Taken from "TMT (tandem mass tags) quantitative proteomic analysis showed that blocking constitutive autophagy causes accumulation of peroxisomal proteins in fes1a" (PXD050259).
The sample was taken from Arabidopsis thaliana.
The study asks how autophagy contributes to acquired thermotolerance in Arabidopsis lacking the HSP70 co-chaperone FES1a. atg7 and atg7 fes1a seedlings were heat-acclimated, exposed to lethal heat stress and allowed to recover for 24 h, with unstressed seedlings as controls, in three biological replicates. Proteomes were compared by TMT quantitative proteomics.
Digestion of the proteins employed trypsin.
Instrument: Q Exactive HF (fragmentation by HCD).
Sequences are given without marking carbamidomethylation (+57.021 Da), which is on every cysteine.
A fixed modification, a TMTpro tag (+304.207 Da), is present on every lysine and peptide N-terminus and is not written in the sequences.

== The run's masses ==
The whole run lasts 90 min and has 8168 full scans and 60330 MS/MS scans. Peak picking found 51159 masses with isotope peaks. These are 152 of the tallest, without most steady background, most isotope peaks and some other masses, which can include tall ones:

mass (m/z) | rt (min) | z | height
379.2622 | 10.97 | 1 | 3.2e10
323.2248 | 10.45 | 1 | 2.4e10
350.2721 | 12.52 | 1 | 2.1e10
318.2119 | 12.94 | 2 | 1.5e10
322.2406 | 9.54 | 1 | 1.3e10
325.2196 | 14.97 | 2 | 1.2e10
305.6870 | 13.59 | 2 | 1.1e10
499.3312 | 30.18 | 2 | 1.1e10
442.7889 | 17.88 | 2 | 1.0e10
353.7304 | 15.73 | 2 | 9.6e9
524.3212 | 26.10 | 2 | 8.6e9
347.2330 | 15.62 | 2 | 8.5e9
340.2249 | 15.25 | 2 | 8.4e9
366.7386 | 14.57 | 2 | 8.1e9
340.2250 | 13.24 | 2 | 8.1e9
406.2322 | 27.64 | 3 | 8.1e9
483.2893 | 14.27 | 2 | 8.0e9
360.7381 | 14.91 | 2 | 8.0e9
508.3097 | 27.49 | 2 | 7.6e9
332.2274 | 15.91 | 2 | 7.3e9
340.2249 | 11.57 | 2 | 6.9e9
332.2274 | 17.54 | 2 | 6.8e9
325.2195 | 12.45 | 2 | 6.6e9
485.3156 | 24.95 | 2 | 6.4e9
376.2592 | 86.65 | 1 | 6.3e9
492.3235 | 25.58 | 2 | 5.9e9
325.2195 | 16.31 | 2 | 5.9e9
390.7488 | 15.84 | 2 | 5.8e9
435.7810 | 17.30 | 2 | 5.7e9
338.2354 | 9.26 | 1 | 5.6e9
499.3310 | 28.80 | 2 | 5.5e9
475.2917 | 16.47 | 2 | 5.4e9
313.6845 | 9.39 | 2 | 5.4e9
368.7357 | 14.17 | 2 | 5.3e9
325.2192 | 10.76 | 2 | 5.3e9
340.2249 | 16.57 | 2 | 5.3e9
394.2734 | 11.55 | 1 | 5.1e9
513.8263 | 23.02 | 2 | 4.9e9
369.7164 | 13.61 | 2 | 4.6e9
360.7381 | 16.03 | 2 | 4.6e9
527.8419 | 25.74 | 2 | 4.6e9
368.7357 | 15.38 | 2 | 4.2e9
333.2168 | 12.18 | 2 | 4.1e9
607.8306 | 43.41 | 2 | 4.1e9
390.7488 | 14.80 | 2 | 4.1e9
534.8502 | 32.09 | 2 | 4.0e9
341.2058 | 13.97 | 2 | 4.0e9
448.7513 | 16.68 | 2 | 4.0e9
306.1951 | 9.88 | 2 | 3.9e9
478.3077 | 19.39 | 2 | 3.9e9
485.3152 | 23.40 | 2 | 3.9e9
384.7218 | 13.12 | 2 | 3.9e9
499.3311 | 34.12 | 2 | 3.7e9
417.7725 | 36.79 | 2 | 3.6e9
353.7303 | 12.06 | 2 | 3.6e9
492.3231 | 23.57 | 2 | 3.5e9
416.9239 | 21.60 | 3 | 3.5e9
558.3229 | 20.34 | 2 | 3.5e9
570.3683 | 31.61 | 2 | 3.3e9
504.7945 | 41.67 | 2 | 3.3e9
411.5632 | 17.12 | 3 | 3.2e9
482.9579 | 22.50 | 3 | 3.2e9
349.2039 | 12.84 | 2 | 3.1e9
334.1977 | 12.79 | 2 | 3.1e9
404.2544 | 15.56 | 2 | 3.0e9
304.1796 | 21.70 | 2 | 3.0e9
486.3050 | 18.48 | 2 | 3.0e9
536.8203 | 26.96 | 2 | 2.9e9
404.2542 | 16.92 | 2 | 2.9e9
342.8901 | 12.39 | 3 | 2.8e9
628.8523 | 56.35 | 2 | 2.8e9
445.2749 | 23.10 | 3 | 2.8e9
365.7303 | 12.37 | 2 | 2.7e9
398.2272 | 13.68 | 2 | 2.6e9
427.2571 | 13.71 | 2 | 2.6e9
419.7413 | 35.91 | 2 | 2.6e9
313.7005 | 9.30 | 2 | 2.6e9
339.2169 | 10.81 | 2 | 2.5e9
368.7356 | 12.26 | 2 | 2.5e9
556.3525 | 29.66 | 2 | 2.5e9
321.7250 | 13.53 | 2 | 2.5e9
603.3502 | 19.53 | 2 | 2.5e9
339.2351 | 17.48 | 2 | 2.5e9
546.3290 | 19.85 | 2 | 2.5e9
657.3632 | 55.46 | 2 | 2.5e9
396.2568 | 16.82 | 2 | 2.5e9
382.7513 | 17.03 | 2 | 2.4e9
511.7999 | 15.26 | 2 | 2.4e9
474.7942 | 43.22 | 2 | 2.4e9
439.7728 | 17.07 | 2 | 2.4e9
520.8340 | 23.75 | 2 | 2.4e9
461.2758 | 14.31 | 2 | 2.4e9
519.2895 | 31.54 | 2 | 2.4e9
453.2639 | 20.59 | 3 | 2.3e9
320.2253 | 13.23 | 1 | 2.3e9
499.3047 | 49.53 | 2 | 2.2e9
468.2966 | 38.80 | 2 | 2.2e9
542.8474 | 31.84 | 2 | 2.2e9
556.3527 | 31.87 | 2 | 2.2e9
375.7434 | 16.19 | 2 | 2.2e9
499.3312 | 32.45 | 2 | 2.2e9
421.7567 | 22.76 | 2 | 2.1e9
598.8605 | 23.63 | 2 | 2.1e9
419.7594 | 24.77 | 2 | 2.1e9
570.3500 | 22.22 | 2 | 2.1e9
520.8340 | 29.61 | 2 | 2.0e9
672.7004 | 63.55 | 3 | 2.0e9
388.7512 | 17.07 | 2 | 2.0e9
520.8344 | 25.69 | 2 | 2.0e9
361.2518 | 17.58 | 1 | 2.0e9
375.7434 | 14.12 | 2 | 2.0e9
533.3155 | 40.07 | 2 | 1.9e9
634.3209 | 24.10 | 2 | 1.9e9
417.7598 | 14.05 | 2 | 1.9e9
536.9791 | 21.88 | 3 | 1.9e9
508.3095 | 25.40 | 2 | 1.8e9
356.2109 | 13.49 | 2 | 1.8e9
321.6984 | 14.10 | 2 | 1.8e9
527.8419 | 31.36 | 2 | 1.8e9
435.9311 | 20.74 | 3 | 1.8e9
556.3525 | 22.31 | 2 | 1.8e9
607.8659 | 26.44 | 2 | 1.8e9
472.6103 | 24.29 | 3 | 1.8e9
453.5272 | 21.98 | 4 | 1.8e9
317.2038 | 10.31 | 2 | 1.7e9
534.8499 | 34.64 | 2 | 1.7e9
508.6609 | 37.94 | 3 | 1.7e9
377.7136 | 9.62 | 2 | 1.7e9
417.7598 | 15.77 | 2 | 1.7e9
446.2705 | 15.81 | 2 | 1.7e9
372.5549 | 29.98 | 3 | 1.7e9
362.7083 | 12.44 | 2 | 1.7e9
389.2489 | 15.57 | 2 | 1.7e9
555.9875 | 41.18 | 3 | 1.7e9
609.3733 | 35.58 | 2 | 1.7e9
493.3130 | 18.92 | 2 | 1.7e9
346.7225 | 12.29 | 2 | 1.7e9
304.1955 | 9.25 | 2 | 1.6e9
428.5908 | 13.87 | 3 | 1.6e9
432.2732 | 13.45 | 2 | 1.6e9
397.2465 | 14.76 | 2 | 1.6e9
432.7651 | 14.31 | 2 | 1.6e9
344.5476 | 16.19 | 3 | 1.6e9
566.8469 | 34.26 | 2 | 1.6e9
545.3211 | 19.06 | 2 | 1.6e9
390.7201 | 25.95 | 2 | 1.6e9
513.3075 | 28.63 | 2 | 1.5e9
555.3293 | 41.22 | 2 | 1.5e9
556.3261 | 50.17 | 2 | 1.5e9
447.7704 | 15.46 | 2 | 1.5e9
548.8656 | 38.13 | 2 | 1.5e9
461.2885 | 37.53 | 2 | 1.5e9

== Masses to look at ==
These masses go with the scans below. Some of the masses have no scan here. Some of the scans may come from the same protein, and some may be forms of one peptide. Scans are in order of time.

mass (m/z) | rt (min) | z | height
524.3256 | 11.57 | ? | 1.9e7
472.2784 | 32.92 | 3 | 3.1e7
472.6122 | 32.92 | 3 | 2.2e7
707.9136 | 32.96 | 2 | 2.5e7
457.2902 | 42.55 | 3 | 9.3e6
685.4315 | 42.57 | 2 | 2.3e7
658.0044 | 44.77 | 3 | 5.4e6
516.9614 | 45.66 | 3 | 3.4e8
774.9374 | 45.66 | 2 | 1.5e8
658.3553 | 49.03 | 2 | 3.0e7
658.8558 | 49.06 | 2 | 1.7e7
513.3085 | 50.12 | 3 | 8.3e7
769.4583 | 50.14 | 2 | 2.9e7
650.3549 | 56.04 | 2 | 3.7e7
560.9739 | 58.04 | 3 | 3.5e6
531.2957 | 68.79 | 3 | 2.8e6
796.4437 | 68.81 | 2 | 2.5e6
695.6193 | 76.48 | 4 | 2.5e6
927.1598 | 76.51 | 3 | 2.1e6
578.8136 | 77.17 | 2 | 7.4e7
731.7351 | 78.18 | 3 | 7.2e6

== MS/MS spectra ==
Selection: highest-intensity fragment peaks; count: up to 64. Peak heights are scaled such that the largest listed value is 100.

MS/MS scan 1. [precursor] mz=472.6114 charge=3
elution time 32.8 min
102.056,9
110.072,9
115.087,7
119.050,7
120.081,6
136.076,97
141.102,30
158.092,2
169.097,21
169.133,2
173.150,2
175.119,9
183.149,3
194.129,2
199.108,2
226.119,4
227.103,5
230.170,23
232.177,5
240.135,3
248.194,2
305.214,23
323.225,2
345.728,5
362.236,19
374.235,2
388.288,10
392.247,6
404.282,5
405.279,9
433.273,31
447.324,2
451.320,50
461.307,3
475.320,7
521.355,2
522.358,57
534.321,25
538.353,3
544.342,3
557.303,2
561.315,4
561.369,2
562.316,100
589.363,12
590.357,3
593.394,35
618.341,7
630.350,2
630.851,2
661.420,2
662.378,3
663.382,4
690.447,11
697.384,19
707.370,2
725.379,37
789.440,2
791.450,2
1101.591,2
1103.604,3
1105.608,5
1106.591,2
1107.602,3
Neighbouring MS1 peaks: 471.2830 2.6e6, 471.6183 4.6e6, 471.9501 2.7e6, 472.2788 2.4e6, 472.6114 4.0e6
Sequences that fit:
- GAEYPAAK as its M+1 isotope | 0.99
Source protein: Ubiquitin receptor RAD23d (RAD23D, Q84L30)
Assigned peaks: imm(E) 102.06, imm(Y) 136.08, int(PA-CO) 141.10, int(PA) 169.10, int(PAA) 240.14, whole tag 305.21, y4^2 345.73, b1 362.24, a2 405.28, b2 433.27, y1 451.32, y2 522.36, a3 534.32, b3 562.32, y3 593.39, y4 690.45, a4 697.38, b4-H2O 707.37, b4 725.38

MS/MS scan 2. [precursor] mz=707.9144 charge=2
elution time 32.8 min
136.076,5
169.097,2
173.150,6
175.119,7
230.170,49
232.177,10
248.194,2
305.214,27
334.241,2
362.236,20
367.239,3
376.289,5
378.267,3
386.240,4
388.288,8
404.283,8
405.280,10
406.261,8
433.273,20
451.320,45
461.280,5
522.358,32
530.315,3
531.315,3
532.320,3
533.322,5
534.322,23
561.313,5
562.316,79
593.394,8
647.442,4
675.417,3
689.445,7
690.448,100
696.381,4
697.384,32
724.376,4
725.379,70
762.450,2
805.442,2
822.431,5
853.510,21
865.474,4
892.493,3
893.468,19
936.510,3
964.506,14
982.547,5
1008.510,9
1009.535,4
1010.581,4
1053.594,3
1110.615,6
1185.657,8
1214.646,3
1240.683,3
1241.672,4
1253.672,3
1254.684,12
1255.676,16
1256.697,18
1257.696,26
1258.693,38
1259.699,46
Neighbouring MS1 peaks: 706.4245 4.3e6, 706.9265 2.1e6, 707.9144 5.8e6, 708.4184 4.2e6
Sequences that fit:
- GAEYPAAK | 0.99
Source protein: Ubiquitin receptor RAD23d (RAD23D, Q84L30)
Assigned peaks: imm(Y) 136.08, int(PA) 169.10, whole tag 305.21, a1 334.24, b1 362.24, a2 405.28, b2 433.27, y1 451.32, y2 522.36, a3 534.32, b3 562.32, y3 593.39, y4 690.45, a4 697.38, b4 725.38, b5 822.43, y5 853.51, a6 865.47, b6 893.47, a7 936.51, b7 964.51, y6 982.55, y7 1053.59

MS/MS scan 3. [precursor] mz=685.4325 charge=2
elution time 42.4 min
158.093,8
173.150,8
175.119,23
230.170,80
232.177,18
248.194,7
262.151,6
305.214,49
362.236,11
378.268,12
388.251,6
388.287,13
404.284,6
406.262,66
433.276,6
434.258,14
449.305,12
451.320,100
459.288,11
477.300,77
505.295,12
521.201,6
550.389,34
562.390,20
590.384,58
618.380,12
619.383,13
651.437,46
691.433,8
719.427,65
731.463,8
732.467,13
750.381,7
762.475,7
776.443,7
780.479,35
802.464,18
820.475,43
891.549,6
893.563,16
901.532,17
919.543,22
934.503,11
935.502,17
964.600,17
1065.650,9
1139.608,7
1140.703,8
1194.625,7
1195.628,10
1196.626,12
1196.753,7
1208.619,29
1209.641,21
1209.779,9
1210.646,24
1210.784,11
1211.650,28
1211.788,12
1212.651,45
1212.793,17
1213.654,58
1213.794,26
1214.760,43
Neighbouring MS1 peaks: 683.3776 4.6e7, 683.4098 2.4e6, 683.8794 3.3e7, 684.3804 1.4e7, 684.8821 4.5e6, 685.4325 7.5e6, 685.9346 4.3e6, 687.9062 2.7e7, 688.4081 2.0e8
Sequences that fit:
- TAIETVK | 0.99
Source protein: Ubiquitin receptor RAD23d (RAD23D, Q84L30)
Assigned peaks: whole tag 305.21, a1 378.27, b1 406.26, a2 449.31, y1 451.32, b2-H2O 459.29, b2 477.30, y2 550.39, a3 562.39, b3 590.38, y3 651.44, a4 691.43, b4 719.43, y4-H2O 762.48, y4 780.48, b5-H2O 802.46, b5 820.48, a6 891.55, y5 893.56, b6-H2O 901.53, b6 919.54, y6 964.60

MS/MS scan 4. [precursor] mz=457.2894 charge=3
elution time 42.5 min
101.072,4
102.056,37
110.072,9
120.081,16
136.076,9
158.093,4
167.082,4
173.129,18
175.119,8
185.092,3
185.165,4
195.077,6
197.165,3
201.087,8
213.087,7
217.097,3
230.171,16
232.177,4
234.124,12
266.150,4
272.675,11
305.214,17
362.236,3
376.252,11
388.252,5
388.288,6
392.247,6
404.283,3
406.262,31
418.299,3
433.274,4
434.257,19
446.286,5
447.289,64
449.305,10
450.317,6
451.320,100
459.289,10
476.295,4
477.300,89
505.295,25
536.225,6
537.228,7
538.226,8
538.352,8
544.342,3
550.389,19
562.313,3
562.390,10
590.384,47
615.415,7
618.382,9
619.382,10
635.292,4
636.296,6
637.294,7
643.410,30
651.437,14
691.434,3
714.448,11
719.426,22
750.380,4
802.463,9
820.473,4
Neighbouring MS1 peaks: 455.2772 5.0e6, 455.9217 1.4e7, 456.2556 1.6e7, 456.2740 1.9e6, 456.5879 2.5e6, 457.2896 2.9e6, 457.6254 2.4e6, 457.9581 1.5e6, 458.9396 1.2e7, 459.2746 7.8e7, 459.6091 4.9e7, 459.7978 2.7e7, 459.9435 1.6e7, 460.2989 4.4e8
The same neutral mass as scan 3, in a different charge state and at about the same time. The peaks in common include that scan's b1, b2, b3, b4, b5, y1, y2 and y3.
Sequences that fit:
- TAIETVK | 0.99
Source protein: Ubiquitin receptor RAD23d (RAD23D, Q84L30)
Assigned peaks: imm(E) 102.06, whole tag 305.21, b1 406.26, y5^2 447.29, a2 449.31, y1 451.32, b2-H2O 459.29, b2 477.30, y2 550.39, a3 562.39, b3 590.38, y3 651.44, a4 691.43, b4 719.43, b5-H2O 802.46, b5 820.47

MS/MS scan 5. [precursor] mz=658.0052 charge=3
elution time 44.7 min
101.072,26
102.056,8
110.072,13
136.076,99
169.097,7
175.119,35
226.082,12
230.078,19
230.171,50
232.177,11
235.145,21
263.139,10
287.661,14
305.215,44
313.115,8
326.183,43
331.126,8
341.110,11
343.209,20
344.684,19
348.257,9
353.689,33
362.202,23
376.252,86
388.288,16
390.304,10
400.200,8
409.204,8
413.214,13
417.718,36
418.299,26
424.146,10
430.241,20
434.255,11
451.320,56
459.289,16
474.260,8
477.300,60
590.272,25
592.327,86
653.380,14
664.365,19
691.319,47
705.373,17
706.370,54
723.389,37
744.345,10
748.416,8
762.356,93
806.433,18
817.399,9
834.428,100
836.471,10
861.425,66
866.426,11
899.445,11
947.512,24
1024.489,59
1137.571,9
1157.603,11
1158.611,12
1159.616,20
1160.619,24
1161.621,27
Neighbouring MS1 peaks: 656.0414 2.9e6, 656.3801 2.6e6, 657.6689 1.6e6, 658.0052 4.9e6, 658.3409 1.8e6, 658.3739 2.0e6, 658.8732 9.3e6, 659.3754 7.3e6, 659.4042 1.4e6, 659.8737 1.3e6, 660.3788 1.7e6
Sequences that fit:
- ATDNQLYVATCSPAR as its M+1 isotope | 0.99
Source protein: Omega-amidase, chloroplastic (NLP3, Q8RUF8)
Assigned peaks: imm(Q) 101.07, imm(Y) 136.08, int(PA) 169.10, y1 175.12, int(DN) 230.08, int(YV-CO) 235.15, int(YV) 263.14, whole tag 305.22, int(TDN-H2O) 313.12, y3-NH3 326.18, int(TDN) 331.13, y3 343.21, a1 348.26, b1 376.25, y4-NH3 413.21, y4 430.24, b2-H2O 459.29, b2 477.30, y5 590.27, b3 592.33, y6 691.32, b4 706.37, y7-H2O 744.35, y7 762.36, a5 806.43, b5-NH3 817.40, b5 834.43, y8 861.43, b6 947.51, y9 1024.49, y10 1137.57

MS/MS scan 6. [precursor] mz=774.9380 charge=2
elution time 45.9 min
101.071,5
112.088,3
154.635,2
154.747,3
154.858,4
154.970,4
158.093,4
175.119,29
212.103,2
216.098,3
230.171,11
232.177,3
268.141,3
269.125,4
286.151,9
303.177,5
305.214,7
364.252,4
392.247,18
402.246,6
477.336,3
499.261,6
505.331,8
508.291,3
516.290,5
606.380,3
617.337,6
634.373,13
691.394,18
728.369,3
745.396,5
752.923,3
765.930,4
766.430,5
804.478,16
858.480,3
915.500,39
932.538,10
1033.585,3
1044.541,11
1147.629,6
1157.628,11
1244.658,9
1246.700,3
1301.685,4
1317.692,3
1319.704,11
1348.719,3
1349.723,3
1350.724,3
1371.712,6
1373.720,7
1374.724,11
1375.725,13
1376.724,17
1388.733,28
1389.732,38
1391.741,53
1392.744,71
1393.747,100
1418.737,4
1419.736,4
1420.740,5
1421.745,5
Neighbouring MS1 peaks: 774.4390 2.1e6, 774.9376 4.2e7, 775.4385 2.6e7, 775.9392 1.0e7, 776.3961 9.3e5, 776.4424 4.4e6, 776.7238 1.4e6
Sequences that fit:
- SLEGLQTNVQR | 0.99
Source protein: Large ribosomal subunit protein eL13z (RPL13B, P41127)
Assigned peaks: imm(Q) 101.07, imm(R-NH3) 112.09, y1-NH3 158.09, y1 175.12, y2-NH3 286.15, y2 303.18, whole tag 305.21, a1 364.25, b1 392.25, y3 402.25, a2 477.34, y4-NH3 499.26, b2 505.33, y4 516.29, a3 606.38, y5 617.34, b3 634.37, b4 691.39, y6-NH3 728.37, y6 745.40, precursor-H2O^2 765.93, precursor-NH3^2 766.43, b5 804.48, y7 858.48, y8 915.50, b6 932.54, b7 1033.59, y9 1044.54, b8 1147.63, y10 1157.63, b9 1246.70

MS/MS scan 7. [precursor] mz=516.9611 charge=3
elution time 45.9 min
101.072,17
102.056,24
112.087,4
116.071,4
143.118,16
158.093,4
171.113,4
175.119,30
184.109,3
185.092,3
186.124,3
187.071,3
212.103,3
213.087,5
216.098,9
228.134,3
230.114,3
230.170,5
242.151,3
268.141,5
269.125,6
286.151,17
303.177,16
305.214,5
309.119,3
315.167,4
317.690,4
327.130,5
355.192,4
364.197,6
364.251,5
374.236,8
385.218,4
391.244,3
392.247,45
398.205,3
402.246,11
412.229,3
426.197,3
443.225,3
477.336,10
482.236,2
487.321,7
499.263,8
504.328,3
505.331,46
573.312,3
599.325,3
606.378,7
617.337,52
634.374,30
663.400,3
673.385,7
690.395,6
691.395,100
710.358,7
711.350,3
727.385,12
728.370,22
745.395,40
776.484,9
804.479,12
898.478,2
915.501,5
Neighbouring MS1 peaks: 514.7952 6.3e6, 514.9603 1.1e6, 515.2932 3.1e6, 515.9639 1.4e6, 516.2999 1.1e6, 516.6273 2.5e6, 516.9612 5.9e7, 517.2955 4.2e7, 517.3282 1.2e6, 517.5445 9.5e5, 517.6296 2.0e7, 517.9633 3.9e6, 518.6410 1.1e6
The same neutral mass as scan 6, at another charge and at about the same time. The peaks in common include that scan's b4, b5, y1, y2, y3, y5, y6 and y8.
Sequences that fit:
- SLEGLQTNVQR | 0.99
Source protein: Large ribosomal subunit protein eL13z (RPL13B, P41127)
Assigned peaks: imm(Q) 101.07, imm(E) 102.06, imm(R-NH3) 112.09, int(GL-CO) 143.12, y1-NH3 158.09, int(GL) 171.11, y1 175.12, int(EG) 187.07, int(QT-H2O) 212.10, int(TN) 216.10, int(VQ) 228.13, int(QT) 230.11, int(LQ) 242.15, y2-NH3 286.15, y2 303.18, whole tag 305.21, int(TNV) 315.17, y6-H2O^2 364.20, a1 364.25, y3-NH3 385.22, b1 392.25, y3 402.25, int(QTNV) 443.23, a2 477.34, b2-H2O 487.32, y4-NH3 499.26, b2 505.33, y5-H2O 599.33, a3 606.38, y5 617.34, b3 634.37, a4 663.40, b4-H2O 673.39, b4 691.40, y6-H2O 727.39, y6-NH3 728.37, y6 745.40, a5 776.48, b5 804.48, y8-NH3 898.48, y8 915.50

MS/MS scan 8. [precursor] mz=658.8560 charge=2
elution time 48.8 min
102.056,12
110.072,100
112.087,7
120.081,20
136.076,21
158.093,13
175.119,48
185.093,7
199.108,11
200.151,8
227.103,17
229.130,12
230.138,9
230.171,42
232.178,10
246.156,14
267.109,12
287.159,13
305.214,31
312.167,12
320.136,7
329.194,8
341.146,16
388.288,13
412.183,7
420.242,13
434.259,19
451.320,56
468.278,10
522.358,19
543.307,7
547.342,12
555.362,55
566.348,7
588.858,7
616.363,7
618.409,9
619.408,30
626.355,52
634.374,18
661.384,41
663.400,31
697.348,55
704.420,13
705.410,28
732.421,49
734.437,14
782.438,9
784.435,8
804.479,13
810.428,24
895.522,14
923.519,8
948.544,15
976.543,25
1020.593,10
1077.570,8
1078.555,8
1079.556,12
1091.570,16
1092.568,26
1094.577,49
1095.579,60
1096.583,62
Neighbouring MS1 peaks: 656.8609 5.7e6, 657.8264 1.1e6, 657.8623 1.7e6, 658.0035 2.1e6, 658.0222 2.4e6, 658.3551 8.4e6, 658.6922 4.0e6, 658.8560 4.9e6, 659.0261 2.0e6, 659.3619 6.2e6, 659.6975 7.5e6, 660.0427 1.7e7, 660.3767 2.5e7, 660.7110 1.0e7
Sequences that fit:
- YNDIIM[+15.9949]AR as its M+1 isotope | 0.90
Source protein: Ornithine transcarbamylase, chloroplastic (OTC, O50039)
Assigned peaks: imm(R-NH3) 112.09, imm(Y) 136.08, y1-NH3 158.09, y1 175.12, y2-NH3 229.13, y2 246.16, whole tag 305.21, y3-CH4SO 329.19, b1 468.28, y5-CH4SO 555.36, precursor-CH4SO^2 626.36, b3 697.35, a4 782.44, y7-CH4SO 784.44, b4 810.43, a5 895.52, b5 923.52

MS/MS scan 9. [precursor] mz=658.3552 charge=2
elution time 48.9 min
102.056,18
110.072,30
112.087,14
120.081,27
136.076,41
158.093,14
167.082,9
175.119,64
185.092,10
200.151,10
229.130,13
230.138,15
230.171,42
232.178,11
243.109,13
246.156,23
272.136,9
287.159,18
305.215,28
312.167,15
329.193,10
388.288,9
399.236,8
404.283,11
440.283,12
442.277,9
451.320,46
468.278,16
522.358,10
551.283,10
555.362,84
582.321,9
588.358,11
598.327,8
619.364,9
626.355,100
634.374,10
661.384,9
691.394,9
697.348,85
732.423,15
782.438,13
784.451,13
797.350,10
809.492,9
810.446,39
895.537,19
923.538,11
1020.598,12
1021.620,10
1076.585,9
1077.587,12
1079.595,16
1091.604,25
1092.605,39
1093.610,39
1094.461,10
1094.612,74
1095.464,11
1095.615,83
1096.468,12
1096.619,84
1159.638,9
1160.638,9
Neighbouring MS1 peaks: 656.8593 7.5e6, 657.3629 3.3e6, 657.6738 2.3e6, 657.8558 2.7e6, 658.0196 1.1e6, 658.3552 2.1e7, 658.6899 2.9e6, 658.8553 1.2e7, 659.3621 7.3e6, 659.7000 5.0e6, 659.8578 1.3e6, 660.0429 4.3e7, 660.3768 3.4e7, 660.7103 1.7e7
Sequences that fit:
- YNDIIM[+15.9949]AR | 0.99
Source protein: Ornithine transcarbamylase, chloroplastic (OTC, O50039)
Assigned peaks: imm(R-NH3) 112.09, imm(Y) 136.08, y1-NH3 158.09, y1 175.12, y2-NH3 229.13, y2 246.16, whole tag 305.22, y3-CH4SO 329.19, a1 440.28, y4-CH4SO 442.28, b1 468.28, y5-CH4SO 555.36, b2 582.32, y5 619.36, precursor-CH4SO^2 626.36, b3 697.35, b7-CH4SO 1077.59

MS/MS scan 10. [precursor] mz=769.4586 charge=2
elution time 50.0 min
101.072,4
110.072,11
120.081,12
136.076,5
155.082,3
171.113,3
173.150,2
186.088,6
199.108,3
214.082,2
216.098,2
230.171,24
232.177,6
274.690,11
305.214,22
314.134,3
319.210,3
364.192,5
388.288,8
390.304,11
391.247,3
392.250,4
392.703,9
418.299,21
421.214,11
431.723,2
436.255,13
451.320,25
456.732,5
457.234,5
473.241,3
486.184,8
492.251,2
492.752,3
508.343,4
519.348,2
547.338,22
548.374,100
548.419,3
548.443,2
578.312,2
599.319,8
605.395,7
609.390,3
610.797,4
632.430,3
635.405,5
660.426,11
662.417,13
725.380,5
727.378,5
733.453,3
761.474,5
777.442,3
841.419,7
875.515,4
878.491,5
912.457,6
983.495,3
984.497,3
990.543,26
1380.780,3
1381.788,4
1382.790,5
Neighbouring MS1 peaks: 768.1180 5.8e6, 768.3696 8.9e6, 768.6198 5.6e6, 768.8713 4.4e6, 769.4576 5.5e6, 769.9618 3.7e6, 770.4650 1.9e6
Sequences that fit:
- IEITNDPK | 0.99
Source protein: Ornithine transcarbamylase, chloroplastic (OTC, O50039)
Assigned peaks: int(TN) 216.10, whole tag 305.21, a1 390.30, b1 418.30, y1 451.32, a2 519.35, b2 547.34, y2 548.37, a3 632.43, b3 660.43, b4 761.47, y4 777.44, b5 875.52, y5 878.49, b6 990.54

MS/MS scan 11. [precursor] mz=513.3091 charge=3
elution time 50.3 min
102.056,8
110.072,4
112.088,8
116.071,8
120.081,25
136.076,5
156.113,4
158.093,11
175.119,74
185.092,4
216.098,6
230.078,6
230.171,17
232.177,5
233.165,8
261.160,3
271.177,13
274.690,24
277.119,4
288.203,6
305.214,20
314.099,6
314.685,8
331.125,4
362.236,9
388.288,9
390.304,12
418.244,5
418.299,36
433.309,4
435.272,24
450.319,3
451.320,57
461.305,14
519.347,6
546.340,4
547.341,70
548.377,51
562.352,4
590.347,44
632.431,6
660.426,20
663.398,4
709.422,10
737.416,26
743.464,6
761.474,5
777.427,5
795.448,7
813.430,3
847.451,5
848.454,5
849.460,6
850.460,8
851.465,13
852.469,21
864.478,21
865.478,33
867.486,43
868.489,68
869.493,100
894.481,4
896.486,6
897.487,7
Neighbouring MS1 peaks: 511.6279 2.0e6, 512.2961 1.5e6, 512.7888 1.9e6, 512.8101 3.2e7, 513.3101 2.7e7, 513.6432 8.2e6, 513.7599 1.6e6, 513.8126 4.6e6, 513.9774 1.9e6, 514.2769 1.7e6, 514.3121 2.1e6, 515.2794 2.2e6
Same neutral mass as scan 10, in a different charge state and at about the same time. The peaks in common include scan 10's b1, b2, b3, b4, y1 and y2.
Sequences that fit:
- IEITNDPK | 0.99
Source protein: Ornithine transcarbamylase, chloroplastic (OTC, O50039)
Assigned peaks: imm(E) 102.06, y2^2 274.69, whole tag 305.21, int(TND) 331.13, a1 390.30, b1 418.30, y1-H2O 433.31, y1 451.32, a2 519.35, b2 547.34, y2 548.38, a3 632.43, b3 660.43, y3 663.40, b4-H2O 743.46, b4 761.47

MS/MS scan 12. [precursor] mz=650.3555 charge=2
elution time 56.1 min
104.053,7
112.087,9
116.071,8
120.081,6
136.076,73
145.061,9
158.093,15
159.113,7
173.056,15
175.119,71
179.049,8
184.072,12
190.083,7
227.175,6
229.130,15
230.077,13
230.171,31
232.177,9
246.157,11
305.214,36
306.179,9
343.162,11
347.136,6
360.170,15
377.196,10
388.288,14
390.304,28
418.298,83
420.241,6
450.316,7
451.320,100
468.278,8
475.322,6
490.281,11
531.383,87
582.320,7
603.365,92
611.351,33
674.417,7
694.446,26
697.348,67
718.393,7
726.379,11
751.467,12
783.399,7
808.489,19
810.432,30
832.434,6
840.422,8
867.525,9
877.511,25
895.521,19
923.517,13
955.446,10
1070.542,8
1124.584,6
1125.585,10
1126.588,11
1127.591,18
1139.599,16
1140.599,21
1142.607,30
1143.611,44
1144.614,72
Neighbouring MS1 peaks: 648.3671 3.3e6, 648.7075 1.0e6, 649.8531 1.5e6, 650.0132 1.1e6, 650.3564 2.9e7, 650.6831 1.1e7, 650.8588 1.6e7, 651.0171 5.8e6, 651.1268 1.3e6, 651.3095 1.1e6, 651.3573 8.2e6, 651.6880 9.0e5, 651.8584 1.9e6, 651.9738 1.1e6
Relative to scan 9, the neutral mass is about 16.00 Da lighter. Shared peaks include that scan's b1, b2, b3, y1 and y2. Moved by the same mass: scan 9's y5 to 603.37.
Sequences that fit:
- YNDIIMAR | 0.99
Source protein: Ornithine transcarbamylase, chloroplastic (OTC, O50039)
Assigned peaks: imm(M) 104.05, imm(R-NH3) 112.09, imm(Y) 136.08, y1-NH3 158.09, y1 175.12, y2-NH3 229.13, y2 246.16, whole tag 305.21, int(NDI) 343.16, y3-NH3 360.17, y3 377.20, b1 468.28, y4 490.28, b2 582.32, y5 603.37, b3 697.35, y6 718.39, b4 810.43, y7 832.43, a5 895.52, b5 923.52, b7 1125.59, b7 13C 1126.59

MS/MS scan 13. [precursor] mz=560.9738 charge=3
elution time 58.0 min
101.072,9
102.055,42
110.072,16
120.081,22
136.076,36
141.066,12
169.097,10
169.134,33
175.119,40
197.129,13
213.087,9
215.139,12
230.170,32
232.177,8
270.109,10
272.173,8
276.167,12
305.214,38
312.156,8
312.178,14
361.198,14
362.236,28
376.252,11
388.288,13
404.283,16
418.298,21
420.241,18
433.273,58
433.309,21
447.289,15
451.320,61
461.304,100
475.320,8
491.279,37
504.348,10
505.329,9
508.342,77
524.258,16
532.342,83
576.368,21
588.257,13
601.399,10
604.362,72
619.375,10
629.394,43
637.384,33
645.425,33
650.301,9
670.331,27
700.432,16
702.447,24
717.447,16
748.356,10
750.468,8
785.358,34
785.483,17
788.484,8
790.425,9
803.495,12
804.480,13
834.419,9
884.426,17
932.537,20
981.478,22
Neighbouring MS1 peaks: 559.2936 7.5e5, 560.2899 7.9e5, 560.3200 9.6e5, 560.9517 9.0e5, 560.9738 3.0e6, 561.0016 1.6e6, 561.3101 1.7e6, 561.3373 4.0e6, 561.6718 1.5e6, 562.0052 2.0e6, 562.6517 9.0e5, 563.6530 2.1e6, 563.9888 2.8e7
Sequences that fit:
- GVPAAPVDNFYAR | 0.99
Source protein: Beta-hexosaminidase 1 (HEXO1, A7WM73)
Assigned peaks: imm(F) 120.08, imm(Y) 136.08, y1 175.12, whole tag 305.21, int(PVD) 312.16, b1 362.24, a2 433.31, b2 461.30, a4 601.40, b4 629.39, y5 670.33, b5 700.43, y6 785.36, y7 884.43, y8 981.48

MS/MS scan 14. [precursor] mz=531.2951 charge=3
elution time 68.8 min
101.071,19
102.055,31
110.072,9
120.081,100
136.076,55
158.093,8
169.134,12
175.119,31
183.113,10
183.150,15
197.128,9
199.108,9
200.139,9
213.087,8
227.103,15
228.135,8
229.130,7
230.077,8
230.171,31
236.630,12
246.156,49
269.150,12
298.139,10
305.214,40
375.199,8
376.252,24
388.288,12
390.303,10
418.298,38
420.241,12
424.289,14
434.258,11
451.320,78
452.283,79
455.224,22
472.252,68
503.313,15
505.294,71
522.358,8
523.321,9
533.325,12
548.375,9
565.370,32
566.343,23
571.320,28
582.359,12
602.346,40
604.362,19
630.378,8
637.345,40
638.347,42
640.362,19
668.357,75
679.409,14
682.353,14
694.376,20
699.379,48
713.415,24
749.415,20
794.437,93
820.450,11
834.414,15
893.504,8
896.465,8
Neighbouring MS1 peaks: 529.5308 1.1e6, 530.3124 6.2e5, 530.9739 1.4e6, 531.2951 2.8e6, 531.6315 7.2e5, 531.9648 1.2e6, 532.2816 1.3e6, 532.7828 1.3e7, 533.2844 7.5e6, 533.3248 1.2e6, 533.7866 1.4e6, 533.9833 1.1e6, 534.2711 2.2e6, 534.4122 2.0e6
Sequences that fit:
- FLNDVQVPEAR | 0.99
Source protein: Ribonucleoside-diphosphate reductase small chain A (RNR2A, P50651)
Assigned peaks: imm(Q) 101.07, imm(E) 102.06, imm(F) 120.08, y1-NH3 158.09, y1 175.12, y2-NH3 229.13, y4^2 236.63, y2 246.16, int(PEA) 298.14, whole tag 305.21, y3 375.20, a1 424.29, b1 452.28, y4-NH3 455.22, y4 472.25, b2 565.37, y5 571.32, b3 679.41, y6-NH3 682.35, y6 699.38, b4 794.44, b5 893.50

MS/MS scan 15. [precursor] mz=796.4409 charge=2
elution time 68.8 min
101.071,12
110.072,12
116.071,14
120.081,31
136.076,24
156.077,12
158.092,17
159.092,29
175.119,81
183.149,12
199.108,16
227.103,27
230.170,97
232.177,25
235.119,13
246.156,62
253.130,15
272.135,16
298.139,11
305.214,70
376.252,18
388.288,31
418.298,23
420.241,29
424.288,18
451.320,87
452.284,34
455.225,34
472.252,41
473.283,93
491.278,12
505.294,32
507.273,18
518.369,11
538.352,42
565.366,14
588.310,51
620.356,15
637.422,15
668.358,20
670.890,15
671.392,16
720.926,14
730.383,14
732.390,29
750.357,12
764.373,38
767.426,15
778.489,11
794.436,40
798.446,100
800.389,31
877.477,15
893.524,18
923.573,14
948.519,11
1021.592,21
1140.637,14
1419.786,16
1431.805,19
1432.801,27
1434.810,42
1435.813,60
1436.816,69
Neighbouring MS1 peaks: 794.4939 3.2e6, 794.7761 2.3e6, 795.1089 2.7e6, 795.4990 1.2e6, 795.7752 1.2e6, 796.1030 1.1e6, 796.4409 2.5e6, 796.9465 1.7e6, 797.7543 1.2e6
Same neutral mass as scan 14, in a different charge state and at about the same time. Shared peaks include that scan's b1, b2, b4, y1, y2 and y4.
Sequences that fit:
- FLNDVQVPEAR | 0.99
Source protein: Ribonucleoside-diphosphate reductase small chain A (RNR2A, P50651)
Assigned peaks: imm(Q) 101.07, imm(F) 120.08, y1-NH3 158.09, y1 175.12, y2 246.16, int(PEA) 298.14, whole tag 305.21, a1 424.29, b1 452.28, y4-NH3 455.23, y4 472.25, b2 565.37, b4 794.44, y7 798.45

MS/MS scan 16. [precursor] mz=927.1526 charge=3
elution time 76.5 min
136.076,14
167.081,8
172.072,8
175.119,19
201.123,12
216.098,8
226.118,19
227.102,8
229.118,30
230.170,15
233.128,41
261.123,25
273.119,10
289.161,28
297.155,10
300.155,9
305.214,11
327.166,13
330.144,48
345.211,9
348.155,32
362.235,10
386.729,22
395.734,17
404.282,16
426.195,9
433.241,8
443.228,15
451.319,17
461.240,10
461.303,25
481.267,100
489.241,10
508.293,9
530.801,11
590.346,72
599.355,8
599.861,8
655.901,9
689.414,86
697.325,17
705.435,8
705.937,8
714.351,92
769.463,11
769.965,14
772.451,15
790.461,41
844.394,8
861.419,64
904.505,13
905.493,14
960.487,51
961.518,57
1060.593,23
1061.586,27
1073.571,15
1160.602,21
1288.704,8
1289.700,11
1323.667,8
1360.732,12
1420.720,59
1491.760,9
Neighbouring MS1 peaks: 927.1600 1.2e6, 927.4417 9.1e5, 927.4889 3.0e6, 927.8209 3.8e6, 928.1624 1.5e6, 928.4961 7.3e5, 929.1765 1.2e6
Sequences that fit:
- GVEVTNGVVEAPYSIVFPQAENR | 0.90
Source protein: Ornithine transcarbamylase, chloroplastic (OTC, O50039)
Assigned peaks: imm(Y) 136.08, int(NG) 172.07, y1 175.12, int(VT) 201.12, int(TN) 216.10, int(PQ) 226.12, int(VE) 229.12, int(PY-CO) 233.13, int(PY) 261.12, int(TNG) 273.12, y2 289.16, int(PQA) 297.16, int(VEA) 300.16, whole tag 305.21, int(PYS-H2O) 330.14, int(PYS) 348.16, b1 362.24, int(PQAE) 426.20, int(PYSI) 461.24, b2 461.30, y4 489.24, b3 590.35, b4 689.41, y6-NH3 697.33, y6 714.35, b5-H2O 772.45, b5 790.46, y7-NH3 844.39, y7 861.42, b6 904.51, y8 960.49, b7 961.52, b8 1060.59, y9 1073.57, y10 1160.60, b10 1288.70, b10 13C 1289.70, y11 1323.67, y12 1420.72, y13 1491.76

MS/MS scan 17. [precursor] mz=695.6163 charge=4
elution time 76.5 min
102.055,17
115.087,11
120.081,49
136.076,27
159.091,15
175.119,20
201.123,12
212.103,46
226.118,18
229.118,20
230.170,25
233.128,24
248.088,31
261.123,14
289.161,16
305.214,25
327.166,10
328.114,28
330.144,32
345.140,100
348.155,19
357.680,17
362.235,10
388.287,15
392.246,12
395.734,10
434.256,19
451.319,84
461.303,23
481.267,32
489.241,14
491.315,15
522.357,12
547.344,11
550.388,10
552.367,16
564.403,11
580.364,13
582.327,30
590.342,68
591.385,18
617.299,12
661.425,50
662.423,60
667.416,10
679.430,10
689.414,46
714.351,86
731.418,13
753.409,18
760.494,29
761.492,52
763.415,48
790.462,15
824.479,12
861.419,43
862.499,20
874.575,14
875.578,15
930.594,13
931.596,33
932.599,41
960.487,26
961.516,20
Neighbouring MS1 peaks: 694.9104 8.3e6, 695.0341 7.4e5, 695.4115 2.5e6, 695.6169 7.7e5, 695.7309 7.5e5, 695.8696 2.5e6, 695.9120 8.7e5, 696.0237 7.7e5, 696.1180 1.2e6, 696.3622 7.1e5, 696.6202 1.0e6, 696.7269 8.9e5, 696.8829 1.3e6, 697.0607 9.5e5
Same neutral mass as scan 16, at another charge and at about the same time. Recurring here: scan 16's b4, b5, y1, y2, y4, y6, y7 and y8.
Sequences that fit:
- GVEVTNGVVEAPYSIVFPQAENR | 0.90
Source protein: Ornithine transcarbamylase, chloroplastic (OTC, O50039)
Assigned peaks: imm(E) 102.06, imm(F) 120.08, imm(Y) 136.08, y1 175.12, y2 289.16, whole tag 305.21, int(PYS-H2O) 330.14, int(PYS) 348.16, y6^2 357.68, b1 362.24, b2 461.30, y4 489.24, b3 590.34, y5 617.30, b4 689.41, y6 714.35, b5 790.46, y7 861.42, y8 960.49

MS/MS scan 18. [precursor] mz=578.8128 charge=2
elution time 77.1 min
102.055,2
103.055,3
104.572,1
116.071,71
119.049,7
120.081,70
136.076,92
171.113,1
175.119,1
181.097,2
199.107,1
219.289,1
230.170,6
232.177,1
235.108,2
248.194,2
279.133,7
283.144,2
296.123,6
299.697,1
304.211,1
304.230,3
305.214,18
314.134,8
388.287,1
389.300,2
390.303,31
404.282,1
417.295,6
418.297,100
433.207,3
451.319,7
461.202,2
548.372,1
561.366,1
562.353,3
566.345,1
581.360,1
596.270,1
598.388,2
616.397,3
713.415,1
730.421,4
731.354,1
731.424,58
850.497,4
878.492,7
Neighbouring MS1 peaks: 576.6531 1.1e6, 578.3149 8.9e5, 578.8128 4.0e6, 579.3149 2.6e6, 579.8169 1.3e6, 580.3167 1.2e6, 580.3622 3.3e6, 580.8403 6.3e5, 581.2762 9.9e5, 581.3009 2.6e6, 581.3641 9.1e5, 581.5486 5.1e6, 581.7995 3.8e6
Sequences that fit:
- IPTDFYP | 0.60
Source protein: NADH dehydrogenase [ubiquinone] 1 alpha subcomplex subunit 9, mitochondrial (At2g20360, Q9SK66), if the peptide is right
Assigned peaks: y1 116.07, imm(F) 120.08, imm(Y) 136.08, int(PT-CO) 171.11, int(PT-H2O) 181.10, int(PT) 199.11, y2 279.13, int(PTD-H2O) 296.12, whole tag 305.21, int(PTD) 314.13, a1 390.30, b1 418.30, int(PTDF) 461.20, b3-H2O 598.39, b3 616.40, b4-H2O 713.42, b4 731.42, a5 850.50, b5 878.49

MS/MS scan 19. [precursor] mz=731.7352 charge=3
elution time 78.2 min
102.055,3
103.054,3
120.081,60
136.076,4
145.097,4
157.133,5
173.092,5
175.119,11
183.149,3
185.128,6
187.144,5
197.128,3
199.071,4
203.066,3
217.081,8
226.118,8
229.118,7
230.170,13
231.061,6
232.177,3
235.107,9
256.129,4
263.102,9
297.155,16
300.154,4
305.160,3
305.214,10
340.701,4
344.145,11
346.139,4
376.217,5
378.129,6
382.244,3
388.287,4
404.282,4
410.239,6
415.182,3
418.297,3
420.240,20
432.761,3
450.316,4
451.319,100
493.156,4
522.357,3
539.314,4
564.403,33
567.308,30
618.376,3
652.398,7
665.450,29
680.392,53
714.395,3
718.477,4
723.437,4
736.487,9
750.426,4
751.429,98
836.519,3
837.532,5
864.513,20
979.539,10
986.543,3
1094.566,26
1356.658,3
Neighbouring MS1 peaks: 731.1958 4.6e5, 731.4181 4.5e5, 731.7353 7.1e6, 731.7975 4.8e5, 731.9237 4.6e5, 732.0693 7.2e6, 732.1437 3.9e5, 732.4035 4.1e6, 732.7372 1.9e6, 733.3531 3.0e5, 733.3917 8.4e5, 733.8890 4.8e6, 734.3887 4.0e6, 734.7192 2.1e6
Sequences that fit:
- DFLAIDDFDTATIK | 0.99
Source protein: Ornithine transcarbamylase, chloroplastic (OTC, O50039)
Assigned peaks: imm(F) 120.08, int(TA-CO) 145.10, int(LA-CO) 157.13, int(TA) 173.09, int(LA) 185.13, int(DT-H2O) 199.07, int(DD-CO) 203.07, int(DT) 217.08, int(ID) 229.12, int(DD) 231.06, int(DF-CO) 235.11, int(DF) 263.10, int(AID) 300.15, whole tag 305.21, int(IDD) 344.15, int(DDF) 378.13, int(AIDD) 415.18, b1 420.24, y1 451.32, int(DDFD) 493.16, a2 539.31, y2 564.40, b2 567.31, a3 652.40, y3 665.45, b3 680.39, y4-H2O 718.48, a4 723.44, y4 736.49, b4 751.43, a5 836.52, y5 837.53, b5 864.51, b6 979.54, b7 1094.57, b9 1356.66

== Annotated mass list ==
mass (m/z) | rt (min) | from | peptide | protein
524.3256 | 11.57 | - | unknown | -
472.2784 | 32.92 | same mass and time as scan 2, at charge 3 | GAEYPAAK | RAD23D
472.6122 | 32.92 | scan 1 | GAEYPAAK as its M+1 isotope | RAD23D
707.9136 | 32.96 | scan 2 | GAEYPAAK | RAD23D
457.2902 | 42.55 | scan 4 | TAIETVK | RAD23D
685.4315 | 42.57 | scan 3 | TAIETVK | RAD23D
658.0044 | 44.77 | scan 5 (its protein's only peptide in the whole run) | ATDNQLYVATCSPAR as its M+1 isotope | NLP3 (rests on one peptide)
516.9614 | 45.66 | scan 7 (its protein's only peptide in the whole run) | SLEGLQTNVQR | RPL13B (rests on one peptide)
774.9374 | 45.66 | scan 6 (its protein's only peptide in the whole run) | SLEGLQTNVQR | RPL13B (rests on one peptide)
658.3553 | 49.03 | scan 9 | YNDIIM[+15.9949]AR | OTC
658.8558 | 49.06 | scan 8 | YNDIIM[+15.9949]AR as its M+1 isotope | OTC
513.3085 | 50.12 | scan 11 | IEITNDPK | OTC
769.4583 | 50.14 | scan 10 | IEITNDPK | OTC
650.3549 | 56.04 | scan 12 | YNDIIMAR | OTC
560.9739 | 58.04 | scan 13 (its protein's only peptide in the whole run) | GVPAAPVDNFYAR | HEXO1 (rests on one peptide)
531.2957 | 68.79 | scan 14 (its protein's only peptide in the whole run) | FLNDVQVPEAR | RNR2A (rests on one peptide)
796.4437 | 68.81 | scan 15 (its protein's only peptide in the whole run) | FLNDVQVPEAR | RNR2A (rests on one peptide)
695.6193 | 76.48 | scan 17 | GVEVTNGVVEAPYSIVFPQAENR | OTC
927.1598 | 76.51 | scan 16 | GVEVTNGVVEAPYSIVFPQAENR | OTC
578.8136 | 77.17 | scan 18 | IPTDFYP (uncertain) | At2g20360, if the peptide is right
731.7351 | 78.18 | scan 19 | DFLAIDDFDTATIK | OTC

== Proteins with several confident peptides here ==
- Scans 1, 2, 3 and 4: 2 peptides of Ubiquitin receptor RAD23d (RAD23D, Q84L30). These scans cover residues 28-42 of its 378 residues.
- Scans 8, 9, 10, 11, 12, 16, 17 and 19: 4 peptides of Ornithine transcarbamylase, chloroplastic (OTC, O50039). These scans cover residues 74-87, 167-174, 274-281 and 339-361 of its 375 residues.